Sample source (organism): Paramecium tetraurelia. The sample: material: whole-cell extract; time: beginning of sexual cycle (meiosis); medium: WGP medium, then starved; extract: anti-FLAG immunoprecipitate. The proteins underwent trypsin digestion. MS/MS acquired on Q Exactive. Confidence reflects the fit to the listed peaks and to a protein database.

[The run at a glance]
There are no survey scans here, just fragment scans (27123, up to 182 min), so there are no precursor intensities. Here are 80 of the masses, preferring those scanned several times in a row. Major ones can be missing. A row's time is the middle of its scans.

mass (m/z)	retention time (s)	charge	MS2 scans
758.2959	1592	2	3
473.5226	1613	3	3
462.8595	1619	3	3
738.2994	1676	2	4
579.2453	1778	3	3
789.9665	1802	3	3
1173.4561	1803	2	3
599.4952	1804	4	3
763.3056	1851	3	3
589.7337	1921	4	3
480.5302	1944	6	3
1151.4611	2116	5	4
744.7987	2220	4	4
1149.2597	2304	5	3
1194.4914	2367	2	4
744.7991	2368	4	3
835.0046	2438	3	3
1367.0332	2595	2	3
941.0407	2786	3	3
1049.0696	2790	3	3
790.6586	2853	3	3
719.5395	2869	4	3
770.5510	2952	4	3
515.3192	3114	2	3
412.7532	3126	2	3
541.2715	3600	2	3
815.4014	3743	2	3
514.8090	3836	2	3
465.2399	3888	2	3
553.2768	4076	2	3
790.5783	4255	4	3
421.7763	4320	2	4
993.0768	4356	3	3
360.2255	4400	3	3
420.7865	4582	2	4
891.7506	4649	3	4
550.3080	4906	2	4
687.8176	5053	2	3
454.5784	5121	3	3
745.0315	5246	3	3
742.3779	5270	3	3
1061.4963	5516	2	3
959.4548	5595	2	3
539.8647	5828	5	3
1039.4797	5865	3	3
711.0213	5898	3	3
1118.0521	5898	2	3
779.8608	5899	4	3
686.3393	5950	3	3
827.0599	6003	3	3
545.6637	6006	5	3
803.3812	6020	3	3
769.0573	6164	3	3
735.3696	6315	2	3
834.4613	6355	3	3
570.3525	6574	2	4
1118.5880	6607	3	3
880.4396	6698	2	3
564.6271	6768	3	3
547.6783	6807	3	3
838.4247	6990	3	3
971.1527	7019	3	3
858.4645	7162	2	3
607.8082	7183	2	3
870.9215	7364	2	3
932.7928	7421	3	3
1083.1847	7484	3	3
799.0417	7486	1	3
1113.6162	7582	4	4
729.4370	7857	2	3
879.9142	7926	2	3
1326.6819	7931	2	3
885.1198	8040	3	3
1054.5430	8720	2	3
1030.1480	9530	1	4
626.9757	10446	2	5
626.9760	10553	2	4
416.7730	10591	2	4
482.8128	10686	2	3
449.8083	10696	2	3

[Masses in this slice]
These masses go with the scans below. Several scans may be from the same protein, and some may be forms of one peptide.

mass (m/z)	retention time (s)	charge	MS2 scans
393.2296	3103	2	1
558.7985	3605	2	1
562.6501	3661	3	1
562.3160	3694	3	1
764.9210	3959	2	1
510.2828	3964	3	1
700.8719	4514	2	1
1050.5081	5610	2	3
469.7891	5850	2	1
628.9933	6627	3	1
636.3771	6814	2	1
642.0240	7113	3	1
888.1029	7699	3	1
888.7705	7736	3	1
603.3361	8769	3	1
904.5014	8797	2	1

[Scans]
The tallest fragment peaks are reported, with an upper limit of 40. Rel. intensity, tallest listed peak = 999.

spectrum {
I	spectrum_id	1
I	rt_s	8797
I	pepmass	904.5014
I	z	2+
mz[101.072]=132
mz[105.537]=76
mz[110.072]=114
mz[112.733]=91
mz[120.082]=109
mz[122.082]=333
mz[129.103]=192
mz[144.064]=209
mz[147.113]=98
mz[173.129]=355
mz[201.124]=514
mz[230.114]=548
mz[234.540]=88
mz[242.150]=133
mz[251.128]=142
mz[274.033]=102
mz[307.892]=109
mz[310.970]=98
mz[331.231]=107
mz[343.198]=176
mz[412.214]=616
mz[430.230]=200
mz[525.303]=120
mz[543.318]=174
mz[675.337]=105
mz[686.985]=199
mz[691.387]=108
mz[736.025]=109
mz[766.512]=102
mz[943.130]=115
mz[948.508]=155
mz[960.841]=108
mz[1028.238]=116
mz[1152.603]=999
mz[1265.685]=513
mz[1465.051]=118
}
Peak labels:
y1 +K	147.113
y3 +LA	331.231
y8	948.508
y10 +GF	1152.603
y11 +L	1265.685
b2 +SI	201.124
b4 +TQ	430.230
b5 +L	543.318
y1-18	129.103
b4-18	412.214
b5-18	525.303
a2	173.129
int TQ	230.114
int QL	242.150
int ITQ	343.198
immonium Q	101.072
immonium F	120.082
Rank 1: SITQLLGFFNQEVLAK (probable)
From: a variant or close relative of Small ribosomal subunit protein eS1 (GSPATT00035275001, A0C5S9)

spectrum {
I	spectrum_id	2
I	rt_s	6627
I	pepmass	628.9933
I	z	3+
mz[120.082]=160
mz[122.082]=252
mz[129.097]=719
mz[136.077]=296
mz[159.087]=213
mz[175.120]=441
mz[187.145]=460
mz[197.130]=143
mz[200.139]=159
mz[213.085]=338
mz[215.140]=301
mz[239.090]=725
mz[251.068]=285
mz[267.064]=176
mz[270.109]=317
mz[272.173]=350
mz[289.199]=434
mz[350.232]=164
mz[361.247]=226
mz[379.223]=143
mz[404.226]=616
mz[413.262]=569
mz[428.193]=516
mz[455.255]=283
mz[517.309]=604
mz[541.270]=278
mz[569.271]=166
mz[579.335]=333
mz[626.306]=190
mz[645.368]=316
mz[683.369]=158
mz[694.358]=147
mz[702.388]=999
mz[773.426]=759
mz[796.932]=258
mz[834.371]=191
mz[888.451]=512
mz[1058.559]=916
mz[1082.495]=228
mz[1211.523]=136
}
Peak labels: none
Rank 1: unassigned
Some peaks fit a peptide that may have been co-isolated: SGIPDGWLGLDAGQLTQR (3+), giving y1 175.120, y3 404.226, y4 517.309, y5 645.368, y6 702.388, y7 773.426, y8 888.451, y10 1058.559

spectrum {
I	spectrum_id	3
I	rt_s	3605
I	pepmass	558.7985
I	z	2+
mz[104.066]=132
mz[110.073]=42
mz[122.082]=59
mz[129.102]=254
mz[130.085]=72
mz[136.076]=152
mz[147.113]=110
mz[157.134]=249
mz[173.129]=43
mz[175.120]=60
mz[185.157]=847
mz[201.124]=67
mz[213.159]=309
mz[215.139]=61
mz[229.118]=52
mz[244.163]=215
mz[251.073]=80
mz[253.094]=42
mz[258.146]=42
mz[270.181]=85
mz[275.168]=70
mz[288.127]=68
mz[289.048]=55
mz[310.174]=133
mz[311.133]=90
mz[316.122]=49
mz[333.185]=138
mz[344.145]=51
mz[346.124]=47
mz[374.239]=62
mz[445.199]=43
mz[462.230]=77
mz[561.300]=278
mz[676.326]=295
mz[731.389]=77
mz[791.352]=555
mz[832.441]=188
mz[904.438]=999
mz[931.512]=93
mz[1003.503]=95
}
Peak labels:
y1 +R	175.120
y3 +GT	333.185
y4 +E	462.230
y5 +V	561.300
y6 +D	676.326
y7 +D	791.352
y8 +I	904.438
y9 +V	1003.503
b2 +LV	213.159
y4-17	445.199
int ID-28	201.124
int ID	229.118
int IDD	344.145
Rank 1: LVIDDVEGTR (confident)
From: a variant or close relative of Small ribosomal subunit protein eS1 (GSPATT00035275001, A0C5S9)

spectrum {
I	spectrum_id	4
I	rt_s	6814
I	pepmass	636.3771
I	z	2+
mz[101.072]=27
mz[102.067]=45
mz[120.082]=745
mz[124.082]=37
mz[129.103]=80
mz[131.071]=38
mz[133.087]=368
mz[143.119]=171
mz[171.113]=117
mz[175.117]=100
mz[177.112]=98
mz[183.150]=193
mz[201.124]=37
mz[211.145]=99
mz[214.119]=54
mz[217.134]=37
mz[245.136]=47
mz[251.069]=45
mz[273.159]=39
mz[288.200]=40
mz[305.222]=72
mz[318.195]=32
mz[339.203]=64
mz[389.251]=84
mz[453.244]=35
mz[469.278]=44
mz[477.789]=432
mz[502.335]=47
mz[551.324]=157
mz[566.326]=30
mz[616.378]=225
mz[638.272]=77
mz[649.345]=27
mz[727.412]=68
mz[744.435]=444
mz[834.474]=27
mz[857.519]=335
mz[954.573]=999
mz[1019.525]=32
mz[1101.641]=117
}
Peak labels:
y1 +R	175.117
y2 +L	288.200
y3 +T	389.251
y4 +I	502.335
y5 +N	616.378
y6 +Q	744.435
y7 +L	857.519
y8 +P	954.573
y8^2	477.789
y9 +F	1101.641
y9^2	551.324
b2 +GI	171.113
y6-17	727.412
y8-17^2	469.278
a2	143.119
int PL-28	183.150
int PL	211.145
int PLQ	339.203
int PLQN	453.244
int PLQNI	566.326
immonium Q	101.072
immonium F	120.082
Rank 1: GIFPLQNITLR (confident)
From: a variant or close relative of Small ribosomal subunit protein eS1 (GSPATT00035275001, A0C5S9)

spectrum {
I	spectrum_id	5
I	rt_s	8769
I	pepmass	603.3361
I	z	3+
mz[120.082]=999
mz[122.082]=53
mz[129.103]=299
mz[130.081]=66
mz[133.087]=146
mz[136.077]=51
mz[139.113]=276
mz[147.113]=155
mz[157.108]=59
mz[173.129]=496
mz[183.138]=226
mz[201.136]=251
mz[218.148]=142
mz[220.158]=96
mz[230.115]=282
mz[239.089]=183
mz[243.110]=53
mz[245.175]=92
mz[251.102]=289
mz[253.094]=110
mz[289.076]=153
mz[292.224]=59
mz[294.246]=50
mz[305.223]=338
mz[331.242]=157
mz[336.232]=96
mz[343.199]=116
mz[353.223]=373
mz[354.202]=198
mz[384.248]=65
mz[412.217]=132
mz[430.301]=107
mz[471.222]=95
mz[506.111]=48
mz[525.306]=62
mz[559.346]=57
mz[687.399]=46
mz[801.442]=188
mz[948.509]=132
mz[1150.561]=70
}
Peak labels:
y1 +K	147.113
y2 +A	218.148
y4 +VL	430.301
y5 +E	559.346
y6 +Q	687.399
y7 +N	801.442
y8 +F	948.509
y1-18	129.103
b4-18	412.217
b5-18	525.306
a2	173.129
int ITQ	343.199
immonium F	120.082
Rank 1: SITQLLGFFNQEVLAK (probable)
From: a variant or close relative of Small ribosomal subunit protein eS1 (GSPATT00035275001, A0C5S9)

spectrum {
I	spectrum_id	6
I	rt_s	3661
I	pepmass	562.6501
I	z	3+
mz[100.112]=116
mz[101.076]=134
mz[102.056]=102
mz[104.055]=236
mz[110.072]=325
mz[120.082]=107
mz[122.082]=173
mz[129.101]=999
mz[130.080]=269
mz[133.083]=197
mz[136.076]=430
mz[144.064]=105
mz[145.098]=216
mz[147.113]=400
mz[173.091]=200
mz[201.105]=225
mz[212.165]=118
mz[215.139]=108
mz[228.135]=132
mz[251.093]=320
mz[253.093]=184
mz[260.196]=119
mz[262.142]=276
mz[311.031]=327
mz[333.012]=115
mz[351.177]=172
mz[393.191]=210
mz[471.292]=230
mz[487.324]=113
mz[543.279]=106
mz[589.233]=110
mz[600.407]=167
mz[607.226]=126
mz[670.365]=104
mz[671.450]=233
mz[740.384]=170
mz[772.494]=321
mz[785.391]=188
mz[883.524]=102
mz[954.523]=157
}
Peak labels:
y1 +K	147.113
y2 +I	260.196
y4 +NL	487.324
y5 +L	600.407
y6 +A	671.450
y7 +T	772.494
b6	670.365
b7 +D	785.391
b7^2	393.191
b10^2 +QTA	543.279
y8-17	883.524
immonium E	102.056
Rank 1: RKGQAEDQTALNLIK picked at isotope +1 (confident)
From: a variant or close relative of Small ribosomal subunit protein eS1 (GSPATT00035275001, A0C5S9)

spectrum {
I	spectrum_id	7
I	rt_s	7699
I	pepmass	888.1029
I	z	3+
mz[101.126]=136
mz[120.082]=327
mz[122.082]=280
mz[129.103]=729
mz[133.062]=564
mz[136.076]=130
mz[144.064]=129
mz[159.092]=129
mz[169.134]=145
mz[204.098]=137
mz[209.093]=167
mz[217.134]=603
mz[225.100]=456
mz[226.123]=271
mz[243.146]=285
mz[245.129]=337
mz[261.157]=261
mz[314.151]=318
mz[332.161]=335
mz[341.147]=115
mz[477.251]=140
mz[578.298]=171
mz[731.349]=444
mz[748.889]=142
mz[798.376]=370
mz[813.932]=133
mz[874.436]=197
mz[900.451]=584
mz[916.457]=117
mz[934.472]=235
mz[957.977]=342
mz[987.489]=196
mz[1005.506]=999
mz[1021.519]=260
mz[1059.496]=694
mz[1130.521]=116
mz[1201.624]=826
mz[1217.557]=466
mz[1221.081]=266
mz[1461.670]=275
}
Peak labels:
y2 +NK	261.157
y4 +CI	477.251
y5 +T	578.298
y7 +GY	798.376
y10 +GGF	1059.496
y11 +A	1130.521
y12 +S	1217.557
y14 +PF	1461.670
y14^2	731.349
b7	934.472
b8 +A	1005.506
b10 +PV	1201.624
y1-18	129.103
y2-18	243.146
b7-18	916.457
b8-18	987.489
int PF-28	217.134
int PF	245.129
int PFS-18	314.151
int PFS	332.161
immonium F	120.082
immonium Y	136.076
immonium W	159.092
Rank 1: KEWFELTAPVPFSAGGFGYTCINK (probable)
From: Small ribosomal subunit protein eS1 (GSPATT00035275001, A0C5S9)

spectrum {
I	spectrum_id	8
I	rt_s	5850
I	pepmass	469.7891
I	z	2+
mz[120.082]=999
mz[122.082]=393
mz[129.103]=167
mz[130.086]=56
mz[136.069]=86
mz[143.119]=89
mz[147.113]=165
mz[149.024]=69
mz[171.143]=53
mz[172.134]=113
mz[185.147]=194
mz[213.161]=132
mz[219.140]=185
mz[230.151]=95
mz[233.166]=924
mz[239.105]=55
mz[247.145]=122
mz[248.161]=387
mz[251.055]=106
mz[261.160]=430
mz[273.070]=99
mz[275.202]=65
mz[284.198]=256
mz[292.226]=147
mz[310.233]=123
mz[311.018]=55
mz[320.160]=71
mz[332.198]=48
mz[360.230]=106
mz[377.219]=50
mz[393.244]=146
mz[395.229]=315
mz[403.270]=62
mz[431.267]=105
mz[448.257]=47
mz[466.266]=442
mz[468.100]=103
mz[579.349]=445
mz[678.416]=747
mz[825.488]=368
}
Peak labels:
y1 +K	147.113
y2 +T	248.161
y3 +F	395.229
y4 +A	466.266
y5 +I	579.349
y6 +V	678.416
y7 +F	825.488
b2 +IF	261.160
b3 +V	360.230
y1-18	129.103
y1-17	130.086
y2-18	230.151
y3-18	377.219
y4-18	448.257
a2	233.166
int VI	213.161
int FV	247.145
int VIA	284.198
int AFT	320.160
int IAF	332.198
int FVIA	431.267
immonium F	120.082
Rank 1: IFVIAFTK (confident)
From: a variant or close relative of Small ribosomal subunit protein eS1 (GSPATT00035275001, A0C5S9)

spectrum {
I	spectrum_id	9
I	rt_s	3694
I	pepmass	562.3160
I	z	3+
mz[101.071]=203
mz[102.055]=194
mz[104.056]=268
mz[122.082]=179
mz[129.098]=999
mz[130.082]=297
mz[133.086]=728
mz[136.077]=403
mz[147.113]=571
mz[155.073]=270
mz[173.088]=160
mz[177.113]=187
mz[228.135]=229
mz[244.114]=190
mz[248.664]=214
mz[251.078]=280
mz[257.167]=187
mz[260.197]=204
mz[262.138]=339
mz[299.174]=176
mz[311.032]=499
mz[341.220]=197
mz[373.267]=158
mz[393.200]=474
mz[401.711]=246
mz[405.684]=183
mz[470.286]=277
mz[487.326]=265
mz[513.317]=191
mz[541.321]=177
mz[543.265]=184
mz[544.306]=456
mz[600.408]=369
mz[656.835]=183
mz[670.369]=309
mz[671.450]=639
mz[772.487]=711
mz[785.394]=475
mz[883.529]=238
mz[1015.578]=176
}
Peak labels:
y1 +K	147.113
y2 +I	260.197
y4 +NL	487.326
y5 +L	600.408
y6 +A	671.450
y7 +T	772.487
y9 +DQ	1015.578
b4	470.286
b5 +A	541.321
b6 +E	670.369
b7 +D	785.394
b7^2	393.200
b10^2 +QTA	543.265
b12^2 +LN	656.835
y8-17	883.529
int LN	228.135
int ALN	299.174
int LNL	341.220
immonium Q	101.071
immonium E	102.055
Rank 1: RKGQAEDQTALNLIK (confident)
From: a variant or close relative of Small ribosomal subunit protein eS1 (GSPATT00035275001, A0C5S9)

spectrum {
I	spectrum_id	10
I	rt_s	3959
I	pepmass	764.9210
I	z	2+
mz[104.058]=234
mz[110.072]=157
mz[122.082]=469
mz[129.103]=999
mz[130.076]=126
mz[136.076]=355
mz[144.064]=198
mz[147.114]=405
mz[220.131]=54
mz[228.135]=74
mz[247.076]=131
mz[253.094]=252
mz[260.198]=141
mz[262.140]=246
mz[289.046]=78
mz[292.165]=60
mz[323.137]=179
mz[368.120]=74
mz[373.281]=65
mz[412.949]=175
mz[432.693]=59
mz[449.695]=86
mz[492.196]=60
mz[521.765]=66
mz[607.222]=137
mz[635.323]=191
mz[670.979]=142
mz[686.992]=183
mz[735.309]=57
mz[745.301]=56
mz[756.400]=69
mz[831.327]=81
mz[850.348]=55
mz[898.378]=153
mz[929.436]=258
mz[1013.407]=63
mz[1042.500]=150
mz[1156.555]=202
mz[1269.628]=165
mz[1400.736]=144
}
Peak labels:
y1 +K	147.114
y2 +I	260.198
y3 +L	373.281
y13	1400.736
b9	929.436
b10 +L	1042.500
b10^2	521.765
b11 +N	1156.555
b12 +L	1269.628
b12^2	635.323
y1-18	129.103
precursor-17^2	756.400
Rank 1: KGQAEDQTALNLIK (probable)
From: a variant or close relative of Small ribosomal subunit protein eS1 (GSPATT00035275001, A0C5S9)

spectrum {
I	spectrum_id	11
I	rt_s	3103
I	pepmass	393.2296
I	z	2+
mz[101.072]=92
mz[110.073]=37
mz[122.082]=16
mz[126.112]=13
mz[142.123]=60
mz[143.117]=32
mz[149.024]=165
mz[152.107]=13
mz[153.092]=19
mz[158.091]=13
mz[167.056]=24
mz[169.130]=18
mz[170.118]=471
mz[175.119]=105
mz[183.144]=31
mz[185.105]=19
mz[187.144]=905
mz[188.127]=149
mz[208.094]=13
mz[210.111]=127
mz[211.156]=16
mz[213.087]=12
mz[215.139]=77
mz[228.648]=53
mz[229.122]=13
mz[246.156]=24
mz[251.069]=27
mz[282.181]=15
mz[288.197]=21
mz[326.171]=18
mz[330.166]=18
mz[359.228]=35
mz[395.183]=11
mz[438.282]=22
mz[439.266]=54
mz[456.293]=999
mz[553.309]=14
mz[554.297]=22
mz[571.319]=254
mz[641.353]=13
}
Peak labels:
y1 +R	175.119
y2 +A	246.156
y4 +PL	456.293
y4^2	228.648
y5 +D	571.319
b2 +TI	215.139
b3 +D	330.166
y1-17	158.091
y4-18	438.282
y4-17	439.266
y5-18	553.309
y5-17	554.297
a2	187.144
int DP	213.087
int PLA	282.181
int IDP	326.171
Rank 1: TIDPLAR (probable)
From: Small ribosomal subunit protein eS1 (GSPATT00035275001, A0C5S9)

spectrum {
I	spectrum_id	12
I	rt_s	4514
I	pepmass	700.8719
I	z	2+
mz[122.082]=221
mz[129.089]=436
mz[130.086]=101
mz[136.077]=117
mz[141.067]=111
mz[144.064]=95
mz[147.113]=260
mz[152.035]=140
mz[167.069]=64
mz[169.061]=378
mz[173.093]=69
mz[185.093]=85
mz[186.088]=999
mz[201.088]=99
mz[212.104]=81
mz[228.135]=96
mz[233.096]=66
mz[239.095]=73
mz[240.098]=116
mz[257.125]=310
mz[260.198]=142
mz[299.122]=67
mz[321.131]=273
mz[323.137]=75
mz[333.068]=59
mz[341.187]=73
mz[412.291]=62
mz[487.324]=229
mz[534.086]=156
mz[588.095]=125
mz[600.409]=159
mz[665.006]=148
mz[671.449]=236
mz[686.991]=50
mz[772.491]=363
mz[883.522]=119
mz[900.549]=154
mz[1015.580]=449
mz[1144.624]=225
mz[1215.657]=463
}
Relative to scan 9, this peptide measures about 284.20 Da lighter. The peaks in common include scan 9's y1, y2, y4, y5, y6, y7 and y9. Moved by the same mass: that scan's b4 to 186.088 (b2 here), b5 to 257.125 (b3 here).
Peak labels:
y1 +K	147.113
y2 +I	260.198
y4 +NL	487.324
y5 +L	600.409
y6 +A	671.449
y7 +T	772.491
y8 +Q	900.549
y9 +D	1015.580
y10 +E	1144.624
y11 +A	1215.657
b2 +GQ	186.088
b3 +A	257.125
y1-17	130.086
y8-17	883.522
b2-17	169.061
b3-17	240.098
int TA	173.093
int AE	201.088
int LN	228.135
Rank 1: GQAEDQTALNLIK (confident)
From: a variant or close relative of Small ribosomal subunit protein eS1 (GSPATT00035275001, A0C5S9)

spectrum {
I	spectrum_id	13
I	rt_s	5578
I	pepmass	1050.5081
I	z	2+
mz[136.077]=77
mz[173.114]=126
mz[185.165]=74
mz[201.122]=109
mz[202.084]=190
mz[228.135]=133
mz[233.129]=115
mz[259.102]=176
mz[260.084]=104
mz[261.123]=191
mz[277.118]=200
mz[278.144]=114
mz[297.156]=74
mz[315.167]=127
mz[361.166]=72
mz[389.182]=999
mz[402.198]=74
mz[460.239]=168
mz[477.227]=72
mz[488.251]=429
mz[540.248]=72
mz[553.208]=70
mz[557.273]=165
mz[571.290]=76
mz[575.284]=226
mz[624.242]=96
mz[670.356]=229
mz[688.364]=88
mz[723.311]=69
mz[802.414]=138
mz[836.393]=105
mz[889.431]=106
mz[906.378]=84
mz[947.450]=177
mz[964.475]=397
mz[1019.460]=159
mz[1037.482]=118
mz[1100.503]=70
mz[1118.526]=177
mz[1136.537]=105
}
Peak labels: none
Rank 1: unassigned

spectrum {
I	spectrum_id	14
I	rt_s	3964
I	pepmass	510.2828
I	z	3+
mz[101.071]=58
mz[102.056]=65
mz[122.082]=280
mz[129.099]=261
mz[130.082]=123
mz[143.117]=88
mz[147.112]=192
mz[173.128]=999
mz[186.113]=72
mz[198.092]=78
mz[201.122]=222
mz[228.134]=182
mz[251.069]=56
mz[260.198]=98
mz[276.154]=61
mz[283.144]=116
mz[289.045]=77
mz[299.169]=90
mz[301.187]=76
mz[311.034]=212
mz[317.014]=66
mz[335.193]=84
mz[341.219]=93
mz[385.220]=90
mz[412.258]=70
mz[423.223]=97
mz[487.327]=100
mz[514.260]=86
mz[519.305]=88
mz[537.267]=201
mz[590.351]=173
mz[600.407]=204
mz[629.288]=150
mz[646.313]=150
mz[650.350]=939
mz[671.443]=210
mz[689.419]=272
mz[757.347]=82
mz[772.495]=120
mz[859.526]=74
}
Relative to scan 12, the neutral mass is about 128.10 Da heavier. Recurring here: that scan's y1, y2, y4, y5, y6 and y7. Moved by the same mass: scan 12's b3 to 385.220 (b4 here).
Peak labels:
y1 +K	147.112
y2 +I	260.198
y4 +NL	487.327
y5 +L	600.407
y6 +A	671.443
y7 +T	772.495
b4	385.220
b5 +E	514.260
b6 +D	629.288
b7 +Q	757.347
immonium Q	101.071
immonium E	102.056
Rank 1: KGQAEDQTALNLIK (confident)
From: a variant or close relative of Small ribosomal subunit protein eS1 (GSPATT00035275001, A0C5S9)
Further peaks fit a co-eluting peptide: GTGIVAAITSK (2+), giving y3 335.193, y6 590.351, y7 689.419, y9 859.526

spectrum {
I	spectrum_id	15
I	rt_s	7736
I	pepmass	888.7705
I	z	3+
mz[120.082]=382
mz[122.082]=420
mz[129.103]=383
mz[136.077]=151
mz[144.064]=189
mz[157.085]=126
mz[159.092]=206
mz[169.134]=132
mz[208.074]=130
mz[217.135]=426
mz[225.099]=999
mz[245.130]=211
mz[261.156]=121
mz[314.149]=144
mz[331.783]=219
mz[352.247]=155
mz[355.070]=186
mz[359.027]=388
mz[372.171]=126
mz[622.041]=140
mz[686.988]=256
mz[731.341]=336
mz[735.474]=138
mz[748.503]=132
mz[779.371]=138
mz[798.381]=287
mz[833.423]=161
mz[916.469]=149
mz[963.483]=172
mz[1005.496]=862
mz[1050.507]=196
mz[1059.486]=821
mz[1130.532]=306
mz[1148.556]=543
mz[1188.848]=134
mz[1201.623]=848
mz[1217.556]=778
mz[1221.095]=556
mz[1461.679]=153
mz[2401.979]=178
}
Peak labels:
y2 +NK	261.156
y7	798.381
y10 +GGF	1059.486
y11 +A	1130.532
y12 +S	1217.556
y14 +PF	1461.679
y14^2	731.341
b6	833.423
b8 +TA	1005.496
b10 +PV	1201.623
y1-18	129.103
y19-17^2	963.483
b7-18	916.469
int PF-28	217.135
int PF	245.130
immonium F	120.082
immonium Y	136.077
immonium W	159.092
Rank 1: KEWFELTAPVPFSAGGFGYTCINK picked at isotope +2 (probable)
From: Small ribosomal subunit protein eS1 (GSPATT00035275001, A0C5S9)

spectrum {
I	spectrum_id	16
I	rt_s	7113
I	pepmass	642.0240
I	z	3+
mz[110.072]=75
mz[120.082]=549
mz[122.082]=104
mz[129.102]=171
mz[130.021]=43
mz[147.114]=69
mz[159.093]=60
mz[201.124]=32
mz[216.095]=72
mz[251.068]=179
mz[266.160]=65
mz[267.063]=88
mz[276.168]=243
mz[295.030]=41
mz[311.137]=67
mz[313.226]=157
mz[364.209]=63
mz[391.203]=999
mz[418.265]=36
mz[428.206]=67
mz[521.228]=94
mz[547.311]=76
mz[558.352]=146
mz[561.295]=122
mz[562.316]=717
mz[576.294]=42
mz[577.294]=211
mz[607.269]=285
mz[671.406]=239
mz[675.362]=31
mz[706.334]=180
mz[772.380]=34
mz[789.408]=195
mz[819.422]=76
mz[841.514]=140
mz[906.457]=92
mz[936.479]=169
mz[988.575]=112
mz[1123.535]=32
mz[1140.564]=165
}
Peak labels:
y1 +K	147.114
y4 +SLA	418.265
y5 +E	547.311
y6 +Q	675.362
y7 +N	789.408
y8 +F	936.479
y10 +GF	1140.564
b6	671.406
b8 +LG	841.514
b9 +F	988.575
y1-18	129.102
y2-17	201.124
y7-17	772.380
y10-17	1123.535
immonium F	120.082
Rank 1: KSITQLLGFFNQESLAK (confident)
From: a variant or close relative of Small ribosomal subunit protein eS1 (GSPATT00035275001, A0C5S9)
Further peaks fit a co-eluting peptide: NTLHKPVVNIDKLWSLVTDDTR (4+), giving y2 276.168, y5 607.269, y6 706.334, y7 819.422, y8 906.457

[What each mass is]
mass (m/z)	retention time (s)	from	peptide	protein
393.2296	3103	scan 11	TIDPLAR	Small ribosomal subunit protein eS1 (A0C5S9)
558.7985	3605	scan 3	LVIDDVEGTR	a variant or close relative of Small ribosomal subunit protein eS1 (A0C5S9)
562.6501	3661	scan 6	RKGQAEDQTALNLIK picked at isotope +1	a variant or close relative of Small ribosomal subunit protein eS1 (A0C5S9)
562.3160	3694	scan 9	RKGQAEDQTALNLIK	a variant or close relative of Small ribosomal subunit protein eS1 (A0C5S9)
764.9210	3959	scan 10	KGQAEDQTALNLIK	a variant or close relative of Small ribosomal subunit protein eS1 (A0C5S9)
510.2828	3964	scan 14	KGQAEDQTALNLIK	a variant or close relative of Small ribosomal subunit protein eS1 (A0C5S9)
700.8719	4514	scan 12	GQAEDQTALNLIK	a variant or close relative of Small ribosomal subunit protein eS1 (A0C5S9)
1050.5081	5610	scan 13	unlabelled	-
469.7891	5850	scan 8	IFVIAFTK	a variant or close relative of Small ribosomal subunit protein eS1 (A0C5S9)
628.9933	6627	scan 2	unlabelled	-
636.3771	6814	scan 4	GIFPLQNITLR	a variant or close relative of Small ribosomal subunit protein eS1 (A0C5S9)
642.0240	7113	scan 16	KSITQLLGFFNQESLAK	a variant or close relative of Small ribosomal subunit protein eS1 (A0C5S9)
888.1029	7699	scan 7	KEWFELTAPVPFSAGGFGYTCINK	Small ribosomal subunit protein eS1 (A0C5S9)
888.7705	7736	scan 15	KEWFELTAPVPFSAGGFGYTCINK picked at isotope +2	Small ribosomal subunit protein eS1 (A0C5S9)
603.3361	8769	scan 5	SITQLLGFFNQEVLAK	a variant or close relative of Small ribosomal subunit protein eS1 (A0C5S9)
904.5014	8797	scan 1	SITQLLGFFNQEVLAK	a variant or close relative of Small ribosomal subunit protein eS1 (A0C5S9)

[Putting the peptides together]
- Scans 1, 3, 4, 5, 6, 7, 8, 9, 10, 11, 12, 14, 15 and 16: 10 peptides of Small ribosomal subunit protein eS1 (GSPATT00035275001, A0C5S9) or of its close relatives.